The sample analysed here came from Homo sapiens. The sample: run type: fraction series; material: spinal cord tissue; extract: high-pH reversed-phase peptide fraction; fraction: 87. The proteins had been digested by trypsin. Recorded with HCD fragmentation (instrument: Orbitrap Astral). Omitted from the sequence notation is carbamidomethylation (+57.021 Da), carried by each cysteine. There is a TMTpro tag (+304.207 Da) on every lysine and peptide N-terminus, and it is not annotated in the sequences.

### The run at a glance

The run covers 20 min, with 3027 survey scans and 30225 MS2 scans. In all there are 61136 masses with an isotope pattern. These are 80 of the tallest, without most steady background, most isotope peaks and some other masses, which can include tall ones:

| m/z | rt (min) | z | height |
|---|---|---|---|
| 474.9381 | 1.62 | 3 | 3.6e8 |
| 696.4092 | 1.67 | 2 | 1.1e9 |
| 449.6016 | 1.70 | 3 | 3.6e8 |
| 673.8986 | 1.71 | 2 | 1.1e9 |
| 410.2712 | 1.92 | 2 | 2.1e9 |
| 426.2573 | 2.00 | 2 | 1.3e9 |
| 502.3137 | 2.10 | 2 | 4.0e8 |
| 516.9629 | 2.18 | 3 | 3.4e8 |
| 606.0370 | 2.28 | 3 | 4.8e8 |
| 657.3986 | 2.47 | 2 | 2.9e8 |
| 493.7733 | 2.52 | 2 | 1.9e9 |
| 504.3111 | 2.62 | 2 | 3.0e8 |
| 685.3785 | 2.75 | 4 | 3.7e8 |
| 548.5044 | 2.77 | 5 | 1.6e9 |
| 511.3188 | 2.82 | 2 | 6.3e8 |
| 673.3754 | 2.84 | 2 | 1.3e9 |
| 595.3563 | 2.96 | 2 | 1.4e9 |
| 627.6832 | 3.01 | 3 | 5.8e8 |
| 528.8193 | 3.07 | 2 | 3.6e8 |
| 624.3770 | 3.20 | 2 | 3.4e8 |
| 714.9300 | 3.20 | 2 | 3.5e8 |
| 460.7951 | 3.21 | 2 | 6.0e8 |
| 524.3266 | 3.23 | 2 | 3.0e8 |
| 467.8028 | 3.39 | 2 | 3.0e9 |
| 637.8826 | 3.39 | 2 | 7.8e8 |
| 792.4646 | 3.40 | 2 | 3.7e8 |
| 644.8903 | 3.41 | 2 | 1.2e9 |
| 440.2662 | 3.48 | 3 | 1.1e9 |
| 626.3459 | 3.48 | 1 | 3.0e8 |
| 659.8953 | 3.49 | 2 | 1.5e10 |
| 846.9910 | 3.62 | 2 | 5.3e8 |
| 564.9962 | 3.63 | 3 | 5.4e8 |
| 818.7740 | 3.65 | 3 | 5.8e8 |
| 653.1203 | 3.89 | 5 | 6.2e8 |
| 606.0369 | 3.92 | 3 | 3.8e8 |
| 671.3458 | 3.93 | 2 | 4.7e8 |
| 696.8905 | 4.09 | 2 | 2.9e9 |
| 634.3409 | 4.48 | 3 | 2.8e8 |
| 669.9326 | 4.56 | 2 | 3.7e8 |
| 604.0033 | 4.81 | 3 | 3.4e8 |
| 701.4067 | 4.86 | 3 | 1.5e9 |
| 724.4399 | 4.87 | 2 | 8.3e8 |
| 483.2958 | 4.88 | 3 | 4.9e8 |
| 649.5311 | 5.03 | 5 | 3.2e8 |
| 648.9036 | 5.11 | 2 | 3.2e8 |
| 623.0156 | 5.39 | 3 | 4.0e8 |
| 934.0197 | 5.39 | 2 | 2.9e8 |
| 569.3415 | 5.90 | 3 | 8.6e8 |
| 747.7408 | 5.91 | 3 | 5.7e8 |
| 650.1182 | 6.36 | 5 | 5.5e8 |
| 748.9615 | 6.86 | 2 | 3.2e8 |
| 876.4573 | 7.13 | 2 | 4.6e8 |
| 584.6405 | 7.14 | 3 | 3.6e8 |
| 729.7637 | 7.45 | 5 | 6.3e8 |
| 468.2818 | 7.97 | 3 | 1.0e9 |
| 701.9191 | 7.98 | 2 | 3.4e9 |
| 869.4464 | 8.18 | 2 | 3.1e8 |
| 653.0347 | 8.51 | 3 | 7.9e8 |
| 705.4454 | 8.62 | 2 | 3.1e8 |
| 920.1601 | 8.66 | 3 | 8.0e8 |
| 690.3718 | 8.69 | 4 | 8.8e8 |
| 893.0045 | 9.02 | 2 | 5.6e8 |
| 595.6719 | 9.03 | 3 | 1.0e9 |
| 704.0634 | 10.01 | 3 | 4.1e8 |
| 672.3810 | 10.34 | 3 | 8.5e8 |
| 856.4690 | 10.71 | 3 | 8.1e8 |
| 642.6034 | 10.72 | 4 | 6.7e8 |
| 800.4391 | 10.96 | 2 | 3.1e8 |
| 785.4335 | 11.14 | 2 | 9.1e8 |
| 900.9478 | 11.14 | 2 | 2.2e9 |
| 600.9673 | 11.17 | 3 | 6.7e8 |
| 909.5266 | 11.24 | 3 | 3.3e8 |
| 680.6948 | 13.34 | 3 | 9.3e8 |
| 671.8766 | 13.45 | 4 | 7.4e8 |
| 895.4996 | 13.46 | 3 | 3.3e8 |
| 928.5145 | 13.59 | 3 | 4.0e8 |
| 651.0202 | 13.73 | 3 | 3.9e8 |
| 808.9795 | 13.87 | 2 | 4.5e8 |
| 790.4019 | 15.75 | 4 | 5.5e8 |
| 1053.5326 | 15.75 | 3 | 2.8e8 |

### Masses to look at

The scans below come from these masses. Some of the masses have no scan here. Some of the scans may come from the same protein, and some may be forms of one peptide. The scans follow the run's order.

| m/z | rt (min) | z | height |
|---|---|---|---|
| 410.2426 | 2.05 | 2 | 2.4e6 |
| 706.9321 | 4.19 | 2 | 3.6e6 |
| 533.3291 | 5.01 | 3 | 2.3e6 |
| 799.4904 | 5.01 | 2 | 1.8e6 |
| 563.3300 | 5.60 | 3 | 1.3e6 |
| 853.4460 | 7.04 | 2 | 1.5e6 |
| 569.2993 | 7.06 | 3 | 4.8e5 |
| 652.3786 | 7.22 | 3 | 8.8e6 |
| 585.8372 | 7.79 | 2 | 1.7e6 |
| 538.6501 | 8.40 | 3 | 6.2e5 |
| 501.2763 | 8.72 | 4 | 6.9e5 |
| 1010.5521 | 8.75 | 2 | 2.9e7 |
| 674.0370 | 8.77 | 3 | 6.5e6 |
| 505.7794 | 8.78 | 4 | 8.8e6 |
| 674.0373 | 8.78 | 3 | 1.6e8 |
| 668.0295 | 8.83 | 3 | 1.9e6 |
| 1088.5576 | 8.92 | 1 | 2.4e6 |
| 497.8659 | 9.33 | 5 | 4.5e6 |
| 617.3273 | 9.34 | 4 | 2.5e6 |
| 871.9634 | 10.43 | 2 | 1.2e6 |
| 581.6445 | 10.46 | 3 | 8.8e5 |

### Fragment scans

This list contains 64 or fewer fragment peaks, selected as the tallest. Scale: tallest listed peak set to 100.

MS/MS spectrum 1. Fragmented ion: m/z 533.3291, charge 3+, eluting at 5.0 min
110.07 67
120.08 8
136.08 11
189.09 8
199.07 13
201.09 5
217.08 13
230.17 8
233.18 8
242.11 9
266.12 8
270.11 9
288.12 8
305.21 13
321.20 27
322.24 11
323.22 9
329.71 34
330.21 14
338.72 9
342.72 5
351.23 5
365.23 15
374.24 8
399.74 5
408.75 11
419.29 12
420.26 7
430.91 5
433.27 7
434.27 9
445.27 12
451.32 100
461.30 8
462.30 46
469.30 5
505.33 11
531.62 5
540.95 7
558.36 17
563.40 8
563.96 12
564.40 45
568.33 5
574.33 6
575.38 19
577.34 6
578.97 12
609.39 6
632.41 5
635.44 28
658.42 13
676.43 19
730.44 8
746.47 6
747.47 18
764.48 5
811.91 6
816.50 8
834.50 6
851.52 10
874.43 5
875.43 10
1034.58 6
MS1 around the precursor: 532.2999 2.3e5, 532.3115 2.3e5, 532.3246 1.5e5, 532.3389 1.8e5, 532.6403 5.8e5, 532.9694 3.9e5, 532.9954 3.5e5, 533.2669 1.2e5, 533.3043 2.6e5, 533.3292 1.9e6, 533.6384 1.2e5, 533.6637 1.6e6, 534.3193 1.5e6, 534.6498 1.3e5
Best hit: R(+0.98)ITASEALK (fairly high)
Protein: Calcium/calmodulin-dependent protein kinase type II subunit delta (CAMK2D, Q13557)
Peaks accounted for:
110.07 67 none
120.08 8 none
136.08 11 none
189.09 8 internal-SE-CO
199.07 13 internal-SE-H2O
201.09 5 internal-EA
217.08 13 internal-SE
230.17 8 none
233.18 8 none
242.11 9 none
266.12 8 none
270.11 9 internal-ASE-H2O
288.12 8 internal-ASE
305.21 13 tag ion
321.20 27 none
322.24 11 none
323.22 9 none
329.71 34 b3-H2O++
330.21 14 b3-NH3++
338.72 9 b3++
342.72 5 none
351.23 5 none
365.23 15 b4-H2O++
374.24 8 b4++
399.74 5 none
408.75 11 b5-H2O++
419.29 12 none
420.26 7 none
430.91 5 none
433.27 7 none
434.27 9 none
445.27 12 none
451.32 100 y1
461.30 8 none
462.30 46 b1
469.30 5 none
505.33 11 none
531.62 5 none
540.95 7 none
558.36 17 b2-NH3
563.40 8 none
563.96 12 none
564.40 45 y2
568.33 5 none
574.33 6 b8++
575.38 19 b2
577.34 6 none
578.97 12 none
609.39 6 none
632.41 5 none
635.44 28 y3
658.42 13 b3-H2O
676.43 19 b3
730.44 8 b4-NH3
746.47 6 y4-H2O
747.47 18 b4
764.48 5 y4
811.91 6 none
816.50 8 b5-H2O
834.50 6 b5
851.52 10 y5
874.43 5 none
875.43 10 none
1034.58 6 b7

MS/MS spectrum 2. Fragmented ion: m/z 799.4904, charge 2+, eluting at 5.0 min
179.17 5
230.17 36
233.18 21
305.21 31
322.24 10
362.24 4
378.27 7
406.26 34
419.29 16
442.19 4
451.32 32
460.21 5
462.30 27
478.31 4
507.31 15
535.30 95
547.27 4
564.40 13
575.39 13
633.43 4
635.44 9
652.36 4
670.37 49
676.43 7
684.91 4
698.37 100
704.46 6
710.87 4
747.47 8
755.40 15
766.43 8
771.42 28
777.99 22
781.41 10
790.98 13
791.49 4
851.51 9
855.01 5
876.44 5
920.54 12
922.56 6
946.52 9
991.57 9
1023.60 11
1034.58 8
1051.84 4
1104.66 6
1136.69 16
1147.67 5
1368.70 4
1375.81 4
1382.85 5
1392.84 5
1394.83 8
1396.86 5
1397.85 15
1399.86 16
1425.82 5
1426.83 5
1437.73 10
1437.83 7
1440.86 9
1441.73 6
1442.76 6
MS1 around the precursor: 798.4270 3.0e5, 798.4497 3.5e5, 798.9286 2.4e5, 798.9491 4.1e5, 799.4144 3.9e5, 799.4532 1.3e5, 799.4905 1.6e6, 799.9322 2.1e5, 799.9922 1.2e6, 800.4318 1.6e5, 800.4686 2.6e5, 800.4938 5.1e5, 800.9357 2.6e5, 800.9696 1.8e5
Same neutral mass as scan 1, in a different charge state and at about the same time. The peaks in common include scan 1's b2, b3, b4, b7, y1, y2, y3 and y5.
Best hit: R(+0.98)ITASEALK (fairly high)
Protein: Calcium/calmodulin-dependent protein kinase type II subunit delta (CAMK2D, Q13557)
Peaks accounted for:
179.17 5 none
230.17 36 none
233.18 21 none
305.21 31 tag ion
322.24 10 none
362.24 4 none
378.27 7 none
406.26 34 none
419.29 16 none
442.19 4 none
451.32 32 y1
460.21 5 none
462.30 27 b1
478.31 4 none
507.31 15 none
535.30 95 none
547.27 4 none
564.40 13 y2
575.39 13 b2
633.43 4 none
635.44 9 y3
652.36 4 none
670.37 49 none
676.43 7 b3
684.91 4 none
698.37 100 none
704.46 6 none
710.87 4 none
747.47 8 b4
755.40 15 none
766.43 8 none
771.42 28 none
777.99 22 none
781.41 10 none
790.98 13 prec-NH3++
791.49 4 none
851.51 9 y5
855.01 5 none
876.44 5 none
920.54 12 none
922.56 6 y6
946.52 9 b6-NH3
991.57 9 none
1023.60 11 y7
1034.58 8 b7
1051.84 4 none
1104.66 6 none
1136.69 16 y8
1147.67 5 b8
1368.70 4 none
1375.81 4 none
1382.85 5 none
1392.84 5 none
1394.83 8 none
1396.86 5 none
1397.85 15 none
1399.86 16 none
1425.82 5 none
1426.83 5 none
1437.73 10 none
1437.83 7 none
1440.86 9 none
1441.73 6 none
1442.76 6 none

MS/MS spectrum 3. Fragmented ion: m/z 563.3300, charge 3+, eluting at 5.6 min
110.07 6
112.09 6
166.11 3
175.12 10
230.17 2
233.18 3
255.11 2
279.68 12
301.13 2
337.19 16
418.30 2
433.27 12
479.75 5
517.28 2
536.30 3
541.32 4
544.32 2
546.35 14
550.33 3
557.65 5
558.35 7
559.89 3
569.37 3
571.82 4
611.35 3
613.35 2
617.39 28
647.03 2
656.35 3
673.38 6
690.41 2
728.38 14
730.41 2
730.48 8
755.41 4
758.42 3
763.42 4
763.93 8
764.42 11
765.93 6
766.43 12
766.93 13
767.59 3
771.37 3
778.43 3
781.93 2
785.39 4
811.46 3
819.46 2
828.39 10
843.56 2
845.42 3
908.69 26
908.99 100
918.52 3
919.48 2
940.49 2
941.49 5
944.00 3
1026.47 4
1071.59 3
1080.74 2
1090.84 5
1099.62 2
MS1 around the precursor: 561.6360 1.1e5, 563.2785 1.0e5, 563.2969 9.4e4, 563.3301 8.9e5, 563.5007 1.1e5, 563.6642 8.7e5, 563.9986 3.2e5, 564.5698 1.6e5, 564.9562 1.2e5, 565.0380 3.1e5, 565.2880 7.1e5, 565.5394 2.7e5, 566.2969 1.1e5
Best hit: QLAIIGDDINRR (high)
Protein: Bcl-2 homologous antagonist/killer (BAK1, Q16611)
Peaks accounted for:
110.07 6 none
112.09 6 immonium R-NH3
166.11 3 y2++
175.12 10 y1
230.17 2 none
233.18 3 none
255.11 2 none
279.68 12 y4++
301.13 2 none
337.19 16 y5++
418.30 2 none
433.27 12 b1
479.75 5 y8++
517.28 2 none
536.30 3 y9++
541.32 4 y4-NH3
544.32 2 none
546.35 14 b2
550.33 3 none
557.65 5 prec-NH3+++
558.35 7 y4
559.89 3 none
569.37 3 none
571.82 4 y10++
611.35 3 none
613.35 2 none
617.39 28 b3
647.03 2 none
656.35 3 y5-NH3
673.38 6 y5
690.41 2 none
728.38 14 none
730.41 2 none
730.48 8 b4
755.41 4 none
758.42 3 none
763.42 4 none
763.93 8 none
764.42 11 none
765.93 6 none
766.43 12 none
766.93 13 none
767.59 3 none
771.37 3 y6-NH3
778.43 3 none
781.93 2 none
785.39 4 none
811.46 3 none
819.46 2 none
828.39 10 y7-NH3
843.56 2 b5
845.42 3 y7
908.69 26 none
908.99 100 none
918.52 3 none
919.48 2 none
940.49 2 y8-H2O
941.49 5 y8-NH3
944.00 3 none
1026.47 4 none
1071.59 3 y9
1080.74 2 none
1090.84 5 none
1099.62 2 none

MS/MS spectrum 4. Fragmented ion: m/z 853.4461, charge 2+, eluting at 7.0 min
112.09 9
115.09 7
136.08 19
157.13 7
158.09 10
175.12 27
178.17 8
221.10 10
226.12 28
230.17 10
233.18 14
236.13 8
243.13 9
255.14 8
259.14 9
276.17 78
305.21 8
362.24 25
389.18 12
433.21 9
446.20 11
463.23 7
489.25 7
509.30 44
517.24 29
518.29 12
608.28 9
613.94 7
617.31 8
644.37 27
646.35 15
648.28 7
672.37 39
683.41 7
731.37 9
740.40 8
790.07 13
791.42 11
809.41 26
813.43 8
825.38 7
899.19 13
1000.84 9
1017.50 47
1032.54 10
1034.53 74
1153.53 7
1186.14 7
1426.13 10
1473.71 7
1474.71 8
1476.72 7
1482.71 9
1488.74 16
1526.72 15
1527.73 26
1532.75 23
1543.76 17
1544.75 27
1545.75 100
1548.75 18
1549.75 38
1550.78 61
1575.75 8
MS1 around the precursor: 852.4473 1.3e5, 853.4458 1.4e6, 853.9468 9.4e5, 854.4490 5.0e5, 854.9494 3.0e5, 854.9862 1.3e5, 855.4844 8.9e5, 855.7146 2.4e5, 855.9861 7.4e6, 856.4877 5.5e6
Best hit: GFYPQYGALETR (high)
Protein: KN motif and ankyrin repeat domain-containing protein 2 (KANK2, Q63ZY3)
Peaks accounted for:
112.09 9 immonium R-NH3
115.09 7 none
136.08 19 immonium Y
157.13 7 none
158.09 10 y1-NH3
175.12 27 y1
178.17 8 none
221.10 10 none
226.12 28 none
230.17 10 none
233.18 14 none
236.13 8 none
243.13 9 none
255.14 8 none
259.14 9 y2-NH3
276.17 78 y2
305.21 8 tag ion
362.24 25 b1
389.18 12 internal-YPQ
433.21 9 none
446.20 11 internal-PQYG
463.23 7 none
489.25 7 none
509.30 44 b2
517.24 29 internal-PQYGA
518.29 12 y4
608.28 9 none
613.94 7 none
617.31 8 none
644.37 27 a3
646.35 15 y6
648.28 7 none
672.37 39 b3
683.41 7 none
731.37 9 none
740.40 8 none
790.07 13 none
791.42 11 none
809.41 26 y7
813.43 8 none
825.38 7 none
899.19 13 none
1000.84 9 none
1017.50 47 y9-NH3
1032.54 10 none
1034.53 74 y9
1153.53 7 none
1186.14 7 none
1426.13 10 none
1473.71 7 none
1474.71 8 none
1476.72 7 none
1482.71 9 none
1488.74 16 none
1526.72 15 none
1527.73 26 none
1532.75 23 none
1543.76 17 none
1544.75 27 none
1545.75 100 none
1548.75 18 none
1549.75 38 none
1550.78 61 none
1575.75 8 none

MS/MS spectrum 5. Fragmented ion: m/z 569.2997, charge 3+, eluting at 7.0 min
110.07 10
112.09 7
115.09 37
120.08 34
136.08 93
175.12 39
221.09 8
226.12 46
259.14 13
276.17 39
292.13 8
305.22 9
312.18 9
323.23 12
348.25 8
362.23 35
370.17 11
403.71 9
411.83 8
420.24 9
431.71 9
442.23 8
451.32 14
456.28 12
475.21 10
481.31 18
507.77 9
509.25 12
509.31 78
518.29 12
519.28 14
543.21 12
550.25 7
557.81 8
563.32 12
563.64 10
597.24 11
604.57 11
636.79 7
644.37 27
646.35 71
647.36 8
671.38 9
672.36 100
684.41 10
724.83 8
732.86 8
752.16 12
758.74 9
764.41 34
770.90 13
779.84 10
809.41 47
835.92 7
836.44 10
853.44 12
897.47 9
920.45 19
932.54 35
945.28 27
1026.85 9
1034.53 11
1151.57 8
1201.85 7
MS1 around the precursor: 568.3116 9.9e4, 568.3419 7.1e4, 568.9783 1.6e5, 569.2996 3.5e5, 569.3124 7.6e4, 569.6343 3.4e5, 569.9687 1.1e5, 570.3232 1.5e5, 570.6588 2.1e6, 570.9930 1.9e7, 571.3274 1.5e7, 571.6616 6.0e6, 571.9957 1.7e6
Same neutral mass as scan 4, at another charge and at about the same time. Recurring here: that scan's b2, b3, y1, y2, y4, y6, y7 and y9.
Best hit: GFYPQYGALETR (high)
Protein: KN motif and ankyrin repeat domain-containing protein 2 (KANK2, Q63ZY3)
Peaks accounted for:
110.07 10 none
112.09 7 immonium R-NH3
115.09 37 none
120.08 34 immonium F
136.08 93 immonium Y
175.12 39 y1
221.09 8 internal-YG
226.12 46 internal-PQ
259.14 13 y2-NH3
276.17 39 y2
292.13 8 internal-QY
305.22 9 none
312.18 9 none
323.23 12 none
348.25 8 none
362.23 35 b1
370.17 11 none
403.71 9 none
411.83 8 none
420.24 9 none
431.71 9 none
442.23 8 none
451.32 14 none
456.28 12 none
475.21 10 none
481.31 18 a2
507.77 9 none
509.25 12 y9-NH3++
509.31 78 b2
518.29 12 y4
519.28 14 none
543.21 12 none
550.25 7 none
557.81 8 none
563.32 12 none
563.64 10 none
597.24 11 none
604.57 11 none
636.79 7 none
644.37 27 a3
646.35 71 y6
647.36 8 none
671.38 9 none
672.36 100 b3
684.41 10 none
724.83 8 none
732.86 8 none
752.16 12 none
758.74 9 none
764.41 34 none
770.90 13 none
779.84 10 none
809.41 47 y7
835.92 7 none
836.44 10 none
853.44 12 prec++
897.47 9 b5
920.45 19 y8-NH3
932.54 35 none
945.28 27 none
1026.85 9 none
1034.53 11 y9
1151.57 8 none
1201.85 7 none

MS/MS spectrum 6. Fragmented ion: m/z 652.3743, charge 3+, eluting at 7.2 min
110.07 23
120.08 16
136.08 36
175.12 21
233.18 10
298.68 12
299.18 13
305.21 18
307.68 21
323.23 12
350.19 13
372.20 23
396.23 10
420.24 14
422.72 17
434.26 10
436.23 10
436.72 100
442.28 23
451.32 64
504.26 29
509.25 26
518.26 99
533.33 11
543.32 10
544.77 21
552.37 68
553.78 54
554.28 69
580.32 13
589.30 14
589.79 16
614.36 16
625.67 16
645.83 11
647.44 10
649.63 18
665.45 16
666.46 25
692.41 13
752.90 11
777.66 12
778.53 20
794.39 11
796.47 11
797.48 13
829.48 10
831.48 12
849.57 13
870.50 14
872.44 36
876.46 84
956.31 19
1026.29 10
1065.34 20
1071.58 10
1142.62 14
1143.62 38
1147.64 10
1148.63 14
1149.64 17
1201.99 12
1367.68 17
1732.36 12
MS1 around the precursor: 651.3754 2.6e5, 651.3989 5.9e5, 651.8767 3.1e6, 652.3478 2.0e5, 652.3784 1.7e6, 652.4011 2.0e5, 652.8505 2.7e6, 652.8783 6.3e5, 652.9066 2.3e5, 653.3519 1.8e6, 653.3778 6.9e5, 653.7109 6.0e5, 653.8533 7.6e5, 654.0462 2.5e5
Best hit: HTAEEYAALLTK (high)
Protein: NmrA-like family domain-containing protein 1 (NMRAL1, Q9HBL8)
Peaks accounted for:
110.07 23 immonium H
120.08 16 none
136.08 36 immonium Y
175.12 21 none
233.18 10 none
298.68 12 b3-H2O++
299.18 13 none
305.21 18 tag ion
307.68 21 b3++
323.23 12 none
350.19 13 none
372.20 23 b4++
396.23 10 none
420.24 14 none
422.72 17 none
434.26 10 none
436.23 10 none
436.72 100 b5++
442.28 23 b1
451.32 64 y1
504.26 29 none
509.25 26 b6-H2O++
518.26 99 b6++
533.33 11 y7-H2O++
543.32 10 b2
544.77 21 b7-H2O++
552.37 68 y2
553.78 54 b7++
554.28 69 b7++ 13C
580.32 13 none
589.30 14 b8++
589.79 16 none
614.36 16 b3
625.67 16 none
645.83 11 b9++
647.44 10 y3-H2O
649.63 18 none
665.45 16 y3
666.46 25 none
692.41 13 none
752.90 11 b11++
777.66 12 none
778.53 20 y4
794.39 11 none
796.47 11 none
797.48 13 none
829.48 10 none
831.48 12 none
849.57 13 y5
870.50 14 none
872.44 36 b5
876.46 84 none
956.31 19 none
1026.29 10 none
1065.34 20 none
1071.58 10 none
1142.62 14 none
1143.62 38 none
1147.64 10 none
1148.63 14 none
1149.64 17 none
1201.99 12 none
1367.68 17 none
1732.36 12 none

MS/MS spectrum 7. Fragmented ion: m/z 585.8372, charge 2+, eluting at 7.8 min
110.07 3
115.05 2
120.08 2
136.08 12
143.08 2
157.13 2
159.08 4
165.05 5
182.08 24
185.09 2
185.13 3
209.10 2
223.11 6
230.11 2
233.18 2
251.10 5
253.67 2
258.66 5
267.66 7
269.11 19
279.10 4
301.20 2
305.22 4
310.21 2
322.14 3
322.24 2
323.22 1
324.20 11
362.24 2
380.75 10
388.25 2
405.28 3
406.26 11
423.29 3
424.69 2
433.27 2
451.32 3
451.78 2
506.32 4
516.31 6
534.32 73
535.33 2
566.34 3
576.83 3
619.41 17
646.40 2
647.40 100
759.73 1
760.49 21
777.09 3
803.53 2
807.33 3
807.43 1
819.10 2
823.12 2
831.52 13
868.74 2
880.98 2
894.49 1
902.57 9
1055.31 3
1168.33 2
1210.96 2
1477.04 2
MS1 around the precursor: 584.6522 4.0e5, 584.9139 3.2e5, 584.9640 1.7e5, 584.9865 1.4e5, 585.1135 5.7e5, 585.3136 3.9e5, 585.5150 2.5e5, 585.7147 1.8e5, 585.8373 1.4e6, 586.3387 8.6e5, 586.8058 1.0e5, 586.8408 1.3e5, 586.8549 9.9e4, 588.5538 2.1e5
Best hit: TQILAASY (high)
Protein: Spectrin beta chain, non-erythrocytic 1 (SPTBN1, Q01082)
Peaks accounted for:
110.07 3 none
115.05 2 none
120.08 2 none
136.08 12 immonium Y
143.08 2 internal-AA
157.13 2 internal-LA-CO
159.08 4 internal-AS
165.05 5 none
182.08 24 y1
185.09 2 none
185.13 3 internal-LA
209.10 2 none
223.11 6 none
230.11 2 internal-AAS
233.18 2 none
251.10 5 y2-H2O
253.67 2 none
258.66 5 none
267.66 7 none
269.11 19 y2
279.10 4 none
301.20 2 none
305.22 4 tag ion
310.21 2 none
322.14 3 y3-H2O
322.24 2 none
323.22 1 none
324.20 11 none
362.24 2 none
380.75 10 none
388.25 2 none
405.28 3 none
406.26 11 b1
423.29 3 none
424.69 2 none
433.27 2 none
451.32 3 none
451.78 2 none
506.32 4 a2
516.31 6 b2-H2O
534.32 73 b2
535.33 2 none
566.34 3 none
576.83 3 prec-H2O++
619.41 17 a3
646.40 2 none
647.40 100 b3
759.73 1 none
760.49 21 b4
777.09 3 none
803.53 2 a5
807.33 3 none
807.43 1 none
819.10 2 none
823.12 2 none
831.52 13 b5
868.74 2 none
880.98 2 none
894.49 1 none
902.57 9 b6
1055.31 3 none
1168.33 2 none
1210.96 2 none
1477.04 2 none

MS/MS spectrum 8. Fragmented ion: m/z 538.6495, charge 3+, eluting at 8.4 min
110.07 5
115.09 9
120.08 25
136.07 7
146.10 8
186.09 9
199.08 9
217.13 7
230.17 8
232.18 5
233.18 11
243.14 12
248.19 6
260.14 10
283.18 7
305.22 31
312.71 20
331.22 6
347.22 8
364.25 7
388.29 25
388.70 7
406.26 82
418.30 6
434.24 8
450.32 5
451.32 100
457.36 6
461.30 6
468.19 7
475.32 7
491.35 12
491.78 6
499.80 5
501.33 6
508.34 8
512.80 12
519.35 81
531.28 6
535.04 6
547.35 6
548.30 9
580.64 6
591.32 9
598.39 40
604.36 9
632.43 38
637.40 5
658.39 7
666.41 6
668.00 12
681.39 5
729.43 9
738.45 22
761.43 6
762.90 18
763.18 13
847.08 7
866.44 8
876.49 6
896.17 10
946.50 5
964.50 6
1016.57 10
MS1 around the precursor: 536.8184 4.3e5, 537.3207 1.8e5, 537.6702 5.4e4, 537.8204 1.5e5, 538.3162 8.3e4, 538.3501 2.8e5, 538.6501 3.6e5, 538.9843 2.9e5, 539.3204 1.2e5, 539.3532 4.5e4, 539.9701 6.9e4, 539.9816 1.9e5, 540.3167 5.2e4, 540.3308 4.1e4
Best hit: TLLEDGT(-18.01)FK (fairly high)
Protein: NmrA-like family domain-containing protein 1 (NMRAL1, Q9HBL8)
Peaks accounted for:
110.07 5 none
115.09 9 none
120.08 25 immonium F
136.07 7 none
146.10 8 none
186.09 9 none
199.08 9 none
217.13 7 none
230.17 8 none
232.18 5 none
233.18 11 none
243.14 12 internal-LE
248.19 6 none
260.14 10 none
283.18 7 none
305.22 31 tag ion
312.71 20 none
331.22 6 none
347.22 8 none
364.25 7 none
388.29 25 none
388.70 7 none
406.26 82 b1
418.30 6 none
434.24 8 none
450.32 5 none
451.32 100 y1
457.36 6 none
461.30 6 none
468.19 7 none
475.32 7 none
491.35 12 a2
491.78 6 none
499.80 5 none
501.33 6 b2-H2O
508.34 8 none
512.80 12 none
519.35 81 b2
531.28 6 none
535.04 6 none
547.35 6 none
548.30 9 y7++
580.64 6 none
591.32 9 none
598.39 40 y2
604.36 9 none
632.43 38 b3
637.40 5 none
658.39 7 none
666.41 6 none
668.00 12 none
681.39 5 none
729.43 9 none
738.45 22 y4
761.43 6 none
762.90 18 none
763.18 13 none
847.08 7 none
866.44 8 none
876.49 6 b5
896.17 10 none
946.50 5 none
964.50 6 y6-H2O
1016.57 10 b7

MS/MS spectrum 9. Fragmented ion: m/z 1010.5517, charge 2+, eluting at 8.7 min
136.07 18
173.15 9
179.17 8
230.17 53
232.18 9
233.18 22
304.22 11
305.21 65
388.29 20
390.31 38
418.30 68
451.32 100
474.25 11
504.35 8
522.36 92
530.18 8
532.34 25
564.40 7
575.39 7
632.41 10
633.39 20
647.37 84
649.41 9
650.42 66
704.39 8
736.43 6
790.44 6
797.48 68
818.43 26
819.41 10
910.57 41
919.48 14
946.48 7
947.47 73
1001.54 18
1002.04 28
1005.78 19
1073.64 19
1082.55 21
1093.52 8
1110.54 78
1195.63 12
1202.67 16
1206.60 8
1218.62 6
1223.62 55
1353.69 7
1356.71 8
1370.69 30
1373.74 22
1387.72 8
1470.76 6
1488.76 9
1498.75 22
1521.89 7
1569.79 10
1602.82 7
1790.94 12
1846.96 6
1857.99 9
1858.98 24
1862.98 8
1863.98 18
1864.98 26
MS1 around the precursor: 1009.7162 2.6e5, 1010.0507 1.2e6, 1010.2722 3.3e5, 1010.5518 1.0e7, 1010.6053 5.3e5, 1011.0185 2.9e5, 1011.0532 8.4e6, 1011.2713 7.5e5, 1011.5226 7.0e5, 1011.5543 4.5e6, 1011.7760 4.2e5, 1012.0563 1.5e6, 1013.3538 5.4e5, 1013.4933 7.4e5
Best hit: LNDGNEYLFQAK (high)
Protein: Spectrin beta chain, non-erythrocytic 1 (SPTBN1, Q01082)
Peaks accounted for:
136.07 18 immonium Y
173.15 9 none
179.17 8 none
230.17 53 none
232.18 9 none
233.18 22 none
304.22 11 none
305.21 65 tag ion
388.29 20 none
390.31 38 a1
418.30 68 b1
451.32 100 y1
474.25 11 none
504.35 8 a2
522.36 92 y2
530.18 8 none
532.34 25 b2
564.40 7 none
575.39 7 none
632.41 10 y3-H2O
633.39 20 y3-NH3
647.37 84 b3
649.41 9 none
650.42 66 y3
704.39 8 b4
736.43 6 none
790.44 6 a5
797.48 68 y4
818.43 26 b5
819.41 10 none
910.57 41 y5
919.48 14 a6
946.48 7 none
947.47 73 b6
1001.54 18 prec-H2O++
1002.04 28 prec-NH3++
1005.78 19 none
1073.64 19 y6
1082.55 21 a7
1093.52 8 b7-NH3
1110.54 78 b7
1195.63 12 a8
1202.67 16 y7
1206.60 8 b8-NH3
1218.62 6 none
1223.62 55 b8
1353.69 7 none
1356.71 8 y9-NH3
1370.69 30 b9
1373.74 22 y9
1387.72 8 none
1470.76 6 y10-H2O
1488.76 9 y10
1498.75 22 b10
1521.89 7 none
1569.79 10 b11
1602.82 7 y11
1790.94 12 none
1846.96 6 none
1857.99 9 none
1858.98 24 none
1862.98 8 none
1863.98 18 none
1864.98 26 none

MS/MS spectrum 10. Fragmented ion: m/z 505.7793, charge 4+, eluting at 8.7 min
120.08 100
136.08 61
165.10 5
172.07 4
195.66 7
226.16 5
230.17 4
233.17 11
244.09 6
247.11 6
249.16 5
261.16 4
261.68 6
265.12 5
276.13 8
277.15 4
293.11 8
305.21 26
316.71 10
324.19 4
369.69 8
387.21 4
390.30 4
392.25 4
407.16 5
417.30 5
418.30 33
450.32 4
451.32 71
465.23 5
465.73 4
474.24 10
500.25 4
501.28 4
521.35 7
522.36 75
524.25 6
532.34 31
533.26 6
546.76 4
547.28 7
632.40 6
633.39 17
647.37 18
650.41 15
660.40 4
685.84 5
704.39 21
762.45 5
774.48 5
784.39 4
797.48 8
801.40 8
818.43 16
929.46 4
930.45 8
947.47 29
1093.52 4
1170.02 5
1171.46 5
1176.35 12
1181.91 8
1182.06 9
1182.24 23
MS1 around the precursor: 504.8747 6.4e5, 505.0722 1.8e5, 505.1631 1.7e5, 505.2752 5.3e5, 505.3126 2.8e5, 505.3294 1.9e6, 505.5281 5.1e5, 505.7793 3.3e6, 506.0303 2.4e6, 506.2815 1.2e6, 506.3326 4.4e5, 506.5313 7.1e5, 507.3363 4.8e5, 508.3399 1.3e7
Same neutral mass as scan 9, in a different charge state and at about the same time. The peaks in common include scan 9's b3, b4, b5, b6, y1, y2, y3 and y4.
Best hit: LNDGNEYLFQAK (high)
Protein: Spectrin beta chain, non-erythrocytic 1 (SPTBN1, Q01082)
Peaks accounted for:
120.08 100 immonium F
136.08 61 immonium Y
165.10 5 none
172.07 4 internal-GN
195.66 7 none
226.16 5 y1++
230.17 4 none
233.17 11 none
244.09 6 internal-NE
247.11 6 none
249.16 5 internal-YL-CO
261.16 4 internal-LF
261.68 6 y2++
265.12 5 internal-EY-CO
276.13 8 internal-FQ
277.15 4 internal-YL
293.11 8 internal-EY
305.21 26 tag ion
316.71 10 none
324.19 4 none
369.69 8 none
387.21 4 none
390.30 4 a1
392.25 4 none
407.16 5 internal-NEY
417.30 5 none
418.30 33 b1
450.32 4 none
451.32 71 y1
465.23 5 none
465.73 4 none
474.24 10 none
500.25 4 none
501.28 4 prec-H2O++++
521.35 7 none
522.36 75 y2
524.25 6 none
532.34 31 b2
533.26 6 none
546.76 4 none
547.28 7 none
632.40 6 y3-H2O
633.39 17 y3-NH3
647.37 18 b3
650.41 15 y3
660.40 4 none
685.84 5 none
704.39 21 b4
762.45 5 none
774.48 5 none
784.39 4 none
797.48 8 y4
801.40 8 b5-NH3
818.43 16 b5
929.46 4 b6-H2O
930.45 8 b6-NH3
947.47 29 b6
1093.52 4 none
1170.02 5 none
1171.46 5 none
1176.35 12 none
1181.91 8 none
1182.06 9 none
1182.24 23 none

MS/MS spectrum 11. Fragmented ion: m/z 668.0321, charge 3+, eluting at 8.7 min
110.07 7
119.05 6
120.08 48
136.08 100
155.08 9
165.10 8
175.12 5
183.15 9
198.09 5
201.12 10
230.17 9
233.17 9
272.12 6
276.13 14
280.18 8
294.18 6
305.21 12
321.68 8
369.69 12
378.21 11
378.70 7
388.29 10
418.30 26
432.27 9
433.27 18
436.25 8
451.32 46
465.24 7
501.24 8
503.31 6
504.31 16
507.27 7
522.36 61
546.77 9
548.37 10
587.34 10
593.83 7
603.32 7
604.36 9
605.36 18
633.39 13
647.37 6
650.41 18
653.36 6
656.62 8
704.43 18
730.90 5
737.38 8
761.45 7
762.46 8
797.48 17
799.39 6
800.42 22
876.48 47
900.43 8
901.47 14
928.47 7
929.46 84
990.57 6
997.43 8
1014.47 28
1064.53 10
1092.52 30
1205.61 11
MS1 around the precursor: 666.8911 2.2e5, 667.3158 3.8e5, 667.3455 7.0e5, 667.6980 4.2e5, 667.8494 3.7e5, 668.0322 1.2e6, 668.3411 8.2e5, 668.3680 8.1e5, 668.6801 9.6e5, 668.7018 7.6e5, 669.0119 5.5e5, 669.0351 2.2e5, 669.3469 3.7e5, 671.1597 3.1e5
Against scan 10, the neutral mass is about 18.01 Da lighter. Shared peaks include scan 10's b1, y1, y2, y3 and y4. Moved by the same mass: that scan's b5 to 800.42, b6 to 929.46.
Best hit: LND(-18.01)GNEYLFQAK (medium); alternatively LNDGNE(-18.01)YLFQAK (very low)
The fragments leave the site open.
Protein: Spectrin beta chain, non-erythrocytic 1 (SPTBN1, Q01082), if the peptide is right
Peaks accounted for (first sequence):
110.07 7 none
119.05 6 none
120.08 48 immonium F
136.08 100 immonium Y
155.08 9 none
165.10 8 none
175.12 5 none
183.15 9 none
198.09 5 none
201.12 10 none
230.17 9 none
233.17 9 none
272.12 6 none
276.13 14 internal-FQ
280.18 8 none
294.18 6 none
305.21 12 tag ion
321.68 8 none
369.69 12 none
378.21 11 none
378.70 7 none
388.29 10 none
418.30 26 b1
432.27 9 none
433.27 18 none
436.25 8 none
451.32 46 y1
465.24 7 none
501.24 8 none
503.31 6 none
504.31 16 none
507.27 7 none
522.36 61 y2
546.77 9 none
548.37 10 none
587.34 10 none
593.83 7 none
603.32 7 none
604.36 9 none
605.36 18 none
633.39 13 y3-NH3
647.37 6 none
650.41 18 y3
653.36 6 none
656.62 8 none
704.43 18 none
730.90 5 none
737.38 8 none
761.45 7 none
762.46 8 none
797.48 17 y4
799.39 6 none
800.42 22 b5
876.48 47 none
900.43 8 none
901.47 14 a6
928.47 7 none
929.46 84 b6
990.57 6 none
997.43 8 none
1014.47 28 none
1064.53 10 a7
1092.52 30 b7
1205.61 11 b8

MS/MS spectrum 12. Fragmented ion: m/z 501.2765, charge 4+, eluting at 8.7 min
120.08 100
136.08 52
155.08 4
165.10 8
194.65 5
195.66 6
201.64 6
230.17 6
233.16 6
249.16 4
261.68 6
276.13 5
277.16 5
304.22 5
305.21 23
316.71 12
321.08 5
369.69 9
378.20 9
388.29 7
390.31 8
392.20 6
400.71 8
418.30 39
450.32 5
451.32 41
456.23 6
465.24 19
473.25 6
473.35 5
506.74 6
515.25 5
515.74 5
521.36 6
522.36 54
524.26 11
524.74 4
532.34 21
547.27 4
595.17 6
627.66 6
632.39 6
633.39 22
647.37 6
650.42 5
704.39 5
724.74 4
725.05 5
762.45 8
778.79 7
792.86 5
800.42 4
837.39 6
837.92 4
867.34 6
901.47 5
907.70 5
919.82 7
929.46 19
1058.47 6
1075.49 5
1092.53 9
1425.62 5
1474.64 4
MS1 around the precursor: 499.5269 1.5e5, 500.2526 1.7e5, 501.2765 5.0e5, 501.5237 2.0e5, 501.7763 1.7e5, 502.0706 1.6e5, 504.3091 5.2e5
Best hit: no confident match

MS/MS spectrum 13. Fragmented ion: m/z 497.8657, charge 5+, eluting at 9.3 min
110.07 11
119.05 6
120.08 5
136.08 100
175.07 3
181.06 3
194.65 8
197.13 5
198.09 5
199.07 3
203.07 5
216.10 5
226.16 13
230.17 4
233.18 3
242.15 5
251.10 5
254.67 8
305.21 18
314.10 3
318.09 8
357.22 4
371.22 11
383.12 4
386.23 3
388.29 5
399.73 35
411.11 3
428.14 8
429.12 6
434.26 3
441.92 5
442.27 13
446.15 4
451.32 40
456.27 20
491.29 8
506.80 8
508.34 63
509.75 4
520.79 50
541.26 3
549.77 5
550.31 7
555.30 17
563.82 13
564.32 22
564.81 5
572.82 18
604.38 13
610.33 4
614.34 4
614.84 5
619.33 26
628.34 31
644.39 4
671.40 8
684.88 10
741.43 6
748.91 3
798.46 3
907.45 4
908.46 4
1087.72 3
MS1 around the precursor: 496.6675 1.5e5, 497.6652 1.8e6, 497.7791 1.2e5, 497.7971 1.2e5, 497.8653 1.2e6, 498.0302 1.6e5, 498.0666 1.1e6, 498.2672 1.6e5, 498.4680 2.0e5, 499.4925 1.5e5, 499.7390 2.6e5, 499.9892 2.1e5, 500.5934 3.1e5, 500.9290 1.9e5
Best hit: WLHGLESQIQSDDYGK picked at isotope +1 (high)
Protein: Spectrin beta chain, non-erythrocytic 1 (SPTBN1, Q01082)
Peaks accounted for:
110.07 11 immonium H
119.05 6 none
120.08 5 none
136.08 100 immonium Y
175.07 3 internal-SD-CO
181.06 3 none
194.65 8 none
197.13 5 none
198.09 5 internal-SQ-H2O
199.07 3 none
203.07 5 internal-SD
216.10 5 internal-SQ
226.16 13 y1++
230.17 4 none
233.18 3 none
242.15 5 internal-QI
251.10 5 none
254.67 8 y2++
305.21 18 tag ion
314.10 3 none
318.09 8 internal-SDD
357.22 4 none
371.22 11 b3++
383.12 4 none
386.23 3 none
388.29 5 none
399.73 35 b4++
411.11 3 none
428.14 8 none
429.12 6 none
434.26 3 none
441.92 5 none
442.27 13 none
446.15 4 internal-QSDD
451.32 40 y1
456.27 20 b5++
491.29 8 b1
506.80 8 none
508.34 63 y2
509.75 4 none
520.79 50 b6++
541.26 3 none
549.77 5 y7-H2O++
550.31 7 none
555.30 17 b7-H2O++
563.82 13 none
564.32 22 b7++
564.81 5 none
572.82 18 none
604.38 13 b2
610.33 4 none
614.34 4 none
614.84 5 none
619.33 26 b8-H2O++
628.34 31 b8++
644.39 4 none
671.40 8 y3
684.88 10 b9++
741.43 6 b3
748.91 3 b10++
798.46 3 b4
907.45 4 b13++
908.46 4 none
1087.72 3 none

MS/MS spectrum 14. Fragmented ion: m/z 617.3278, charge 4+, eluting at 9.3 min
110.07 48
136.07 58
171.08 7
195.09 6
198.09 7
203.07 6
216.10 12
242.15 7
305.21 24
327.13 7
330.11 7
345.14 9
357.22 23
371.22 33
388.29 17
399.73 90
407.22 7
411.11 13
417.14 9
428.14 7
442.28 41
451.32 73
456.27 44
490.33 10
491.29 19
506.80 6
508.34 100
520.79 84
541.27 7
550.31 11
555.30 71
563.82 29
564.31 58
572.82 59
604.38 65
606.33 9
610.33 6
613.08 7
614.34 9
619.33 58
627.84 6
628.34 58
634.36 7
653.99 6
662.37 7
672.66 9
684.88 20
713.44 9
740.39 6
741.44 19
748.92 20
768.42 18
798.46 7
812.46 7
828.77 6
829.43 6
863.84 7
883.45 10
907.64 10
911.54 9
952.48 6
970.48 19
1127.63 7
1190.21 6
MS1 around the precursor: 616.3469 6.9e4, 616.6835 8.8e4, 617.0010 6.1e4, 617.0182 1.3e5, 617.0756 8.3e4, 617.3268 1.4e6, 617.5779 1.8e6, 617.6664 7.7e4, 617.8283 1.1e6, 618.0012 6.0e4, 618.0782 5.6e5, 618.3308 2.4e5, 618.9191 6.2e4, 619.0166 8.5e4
Best hit: WLHGLESQIQSDD(-18.01)YGK (medium); alternatively WLHGLESQIQSD(-18.01)DYGK (very low)
The fragments leave the site open.
Protein: Spectrin beta chain, non-erythrocytic 1 (SPTBN1, Q01082)
Peaks accounted for (first sequence):
110.07 48 immonium H
136.07 58 immonium Y
171.08 7 none
195.09 6 internal-HG
198.09 7 internal-SQ-H2O
203.07 6 internal-SD
216.10 12 internal-SQ
242.15 7 internal-QI
305.21 24 tag ion
327.13 7 internal-ESQ-H2O
330.11 7 none
345.14 9 internal-ESQ
357.22 23 none
371.22 33 b3++
388.29 17 none
399.73 90 b4++
407.22 7 none
411.11 13 none
417.14 9 none
428.14 7 internal-QSDD(-18.01)
442.28 41 none
451.32 73 y1
456.27 44 b5++
490.33 10 none
491.29 19 b1
506.80 6 none
508.34 100 y2
520.79 84 b6++
541.27 7 none
550.31 11 none
555.30 71 b7-H2O++
563.82 29 none
564.31 58 b7++
572.82 59 none
604.38 65 b2
606.33 9 none
610.33 6 none
613.08 7 none
614.34 9 none
619.33 58 b8-H2O++
627.84 6 none
628.34 58 b8++
634.36 7 none
653.99 6 none
662.37 7 none
672.66 9 none
684.88 20 b9++
713.44 9 a3
740.39 6 b10-NH3++
741.44 19 b3
748.92 20 b10++
768.42 18 y4
798.46 7 b4
812.46 7 none
828.77 6 none
829.43 6 none
863.84 7 none
883.45 10 y5
907.64 10 none
911.54 9 b5
952.48 6 y6-H2O
970.48 19 y6
1127.63 7 none
1190.21 6 none

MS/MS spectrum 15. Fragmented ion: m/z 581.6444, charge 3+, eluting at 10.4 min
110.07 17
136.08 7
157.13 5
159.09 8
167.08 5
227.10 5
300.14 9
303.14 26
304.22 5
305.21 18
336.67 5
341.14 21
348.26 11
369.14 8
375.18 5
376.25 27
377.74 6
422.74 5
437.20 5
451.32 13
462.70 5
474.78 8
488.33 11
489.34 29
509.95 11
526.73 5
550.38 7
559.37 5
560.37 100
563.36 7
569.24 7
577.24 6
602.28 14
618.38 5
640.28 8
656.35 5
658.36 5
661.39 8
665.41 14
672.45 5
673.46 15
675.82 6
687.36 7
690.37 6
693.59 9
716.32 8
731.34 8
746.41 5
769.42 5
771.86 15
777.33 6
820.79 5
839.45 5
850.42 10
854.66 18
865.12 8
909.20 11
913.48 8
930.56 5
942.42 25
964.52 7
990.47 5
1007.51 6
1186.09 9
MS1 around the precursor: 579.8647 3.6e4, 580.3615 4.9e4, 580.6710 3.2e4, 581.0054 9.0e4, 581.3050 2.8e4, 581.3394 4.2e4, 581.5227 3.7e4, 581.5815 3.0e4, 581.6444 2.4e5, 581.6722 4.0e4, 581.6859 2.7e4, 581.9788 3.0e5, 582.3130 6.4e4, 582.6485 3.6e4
Best hit: AIALQPENPMAHF (high)
Protein: Regulator of microtubule dynamics protein 3 (RMDN3, Q96TC7)
Peaks accounted for:
110.07 17 immonium H
136.08 7 none
157.13 5 none
159.09 8 none
167.08 5 none
227.10 5 internal-PE
300.14 9 internal-PMA
303.14 26 y2
304.22 5 none
305.21 18 tag ion
336.67 5 none
341.14 21 internal-PEN
348.26 11 a1
369.14 8 none
375.18 5 none
376.25 27 b1
377.74 6 none
422.74 5 none
437.20 5 internal-PMAH
451.32 13 none
462.70 5 y8-H2O++
474.78 8 none
488.33 11 none
489.34 29 b2
509.95 11 none
526.73 5 y9-H2O++
550.38 7 none
559.37 5 none
560.37 100 b3
563.36 7 none
569.24 7 internal-PENPM
577.24 6 none
602.28 14 y5
618.38 5 none
640.28 8 internal-PENPMA
656.35 5 none
658.36 5 none
661.39 8 none
665.41 14 none
672.45 5 none
673.46 15 b4
675.82 6 none
687.36 7 none
690.37 6 none
693.59 9 none
716.32 8 y6
731.34 8 none
746.41 5 none
769.42 5 none
771.86 15 none
777.33 6 none
820.79 5 none
839.45 5 none
850.42 10 none
854.66 18 none
865.12 8 none
909.20 11 none
913.48 8 none
930.56 5 none
942.42 25 y8
964.52 7 none
990.47 5 none
1007.51 6 none
1186.09 9 none

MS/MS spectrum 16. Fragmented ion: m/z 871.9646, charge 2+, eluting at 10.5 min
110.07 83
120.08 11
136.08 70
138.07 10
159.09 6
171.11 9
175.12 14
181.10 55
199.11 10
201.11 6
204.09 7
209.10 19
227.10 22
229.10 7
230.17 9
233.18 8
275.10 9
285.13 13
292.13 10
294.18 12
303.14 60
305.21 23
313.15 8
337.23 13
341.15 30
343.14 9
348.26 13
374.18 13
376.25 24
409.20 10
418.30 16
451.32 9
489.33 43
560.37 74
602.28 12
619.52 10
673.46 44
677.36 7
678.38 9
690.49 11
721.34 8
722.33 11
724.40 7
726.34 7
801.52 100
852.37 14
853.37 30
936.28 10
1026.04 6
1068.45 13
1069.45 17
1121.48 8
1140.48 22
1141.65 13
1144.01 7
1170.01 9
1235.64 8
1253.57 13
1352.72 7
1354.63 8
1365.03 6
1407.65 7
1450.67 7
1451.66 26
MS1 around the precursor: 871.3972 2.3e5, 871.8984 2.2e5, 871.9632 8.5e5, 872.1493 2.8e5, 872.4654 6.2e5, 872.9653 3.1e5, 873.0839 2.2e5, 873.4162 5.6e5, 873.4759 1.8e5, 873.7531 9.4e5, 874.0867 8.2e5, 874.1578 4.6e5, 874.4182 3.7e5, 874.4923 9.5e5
The same neutral mass as scan 15, at another charge and at about the same time. Recurring here: that scan's b1, b2, b3, b4, y2 and y5.
Best hit: AIALQPENPMAHF (high)
Protein: Regulator of microtubule dynamics protein 3 (RMDN3, Q96TC7)
Peaks accounted for:
110.07 83 immonium H
120.08 11 immonium F
136.08 70 none
138.07 10 none
159.09 6 none
171.11 9 none
175.12 14 none
181.10 55 none
199.11 10 internal-PE-CO
201.11 6 internal-PM-CO
204.09 7 none
209.10 19 internal-AH
227.10 22 internal-PE
229.10 7 internal-PM
230.17 9 none
233.18 8 none
275.10 9 none
285.13 13 y2-H2O
292.13 10 none
294.18 12 none
303.14 60 y2
305.21 23 tag ion
313.15 8 none
337.23 13 none
341.15 30 internal-PEN
343.14 9 internal-NPM
348.26 13 a1
374.18 13 y3
376.25 24 b1
409.20 10 none
418.30 16 none
451.32 9 none
489.33 43 b2
560.37 74 b3
602.28 12 y5
619.52 10 none
673.46 44 b4
677.36 7 none
678.38 9 none
690.49 11 none
721.34 8 none
722.33 11 none
724.40 7 none
726.34 7 none
801.52 100 b5
852.37 14 none
853.37 30 none
936.28 10 none
1026.04 6 none
1068.45 13 none
1069.45 17 none
1121.48 8 none
1140.48 22 none
1141.65 13 b8
1144.01 7 none
1170.01 9 none
1235.64 8 none
1253.57 13 none
1352.72 7 b10-NH3
1354.63 8 none
1365.03 6 none
1407.65 7 none
1450.67 7 none
1451.66 26 none

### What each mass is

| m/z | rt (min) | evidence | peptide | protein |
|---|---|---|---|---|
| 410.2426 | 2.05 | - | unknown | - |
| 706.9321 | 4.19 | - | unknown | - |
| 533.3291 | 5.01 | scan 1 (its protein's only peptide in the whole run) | R(+0.98)ITASEALK | CAMK2D (rests on one peptide) |
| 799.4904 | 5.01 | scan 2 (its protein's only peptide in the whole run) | R(+0.98)ITASEALK | CAMK2D (rests on one peptide) |
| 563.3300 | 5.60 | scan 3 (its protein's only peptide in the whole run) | QLAIIGDDINRR | BAK1 (rests on one peptide) |
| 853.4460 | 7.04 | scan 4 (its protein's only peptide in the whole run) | GFYPQYGALETR | KANK2 (rests on one peptide) |
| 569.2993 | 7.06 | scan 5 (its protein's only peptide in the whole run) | GFYPQYGALETR | KANK2 (rests on one peptide) |
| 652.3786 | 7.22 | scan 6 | HTAEEYAALLTK | NMRAL1 |
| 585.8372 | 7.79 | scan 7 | TQILAASY | SPTBN1 |
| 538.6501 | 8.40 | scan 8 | TLLEDGT(-18.01)FK | NMRAL1 |
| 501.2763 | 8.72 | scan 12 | unknown | - |
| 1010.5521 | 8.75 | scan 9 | LNDGNEYLFQAK | SPTBN1 |
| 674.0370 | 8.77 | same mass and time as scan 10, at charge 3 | LNDGNEYLFQAK | SPTBN1 |
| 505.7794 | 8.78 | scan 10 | LNDGNEYLFQAK | SPTBN1 |
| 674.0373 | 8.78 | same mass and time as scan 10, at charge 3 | LNDGNEYLFQAK | SPTBN1 |
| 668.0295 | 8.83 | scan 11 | LND(-18.01)GNEYLFQAK (uncertain) | SPTBN1, if the peptide is right |
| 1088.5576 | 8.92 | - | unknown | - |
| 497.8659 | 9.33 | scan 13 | WLHGLESQIQSDDYGK picked at isotope +1 | SPTBN1 |
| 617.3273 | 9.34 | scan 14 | WLHGLESQIQSDD(-18.01)YGK (site uncertain) | SPTBN1 |
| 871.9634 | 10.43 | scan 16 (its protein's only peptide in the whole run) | AIALQPENPMAHF | RMDN3 (rests on one peptide) |
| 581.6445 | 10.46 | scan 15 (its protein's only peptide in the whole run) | AIALQPENPMAHF | RMDN3 (rests on one peptide) |

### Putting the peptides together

- Scans 6 and 8: 2 peptides of NmrA-like family domain-containing protein 1 (NMRAL1, Q9HBL8). These scans cover residues 23-31 and 219-230 of its 299 residues.
- Scans 7, 9, 10, 13 and 14: 3 peptides of Spectrin beta chain, non-erythrocytic 1 (SPTBN1, Q01082). These scans cover residues 1395-1410, 1798-1805 and 2279-2290 of its 2364 residues. Scan 11 may belong here too.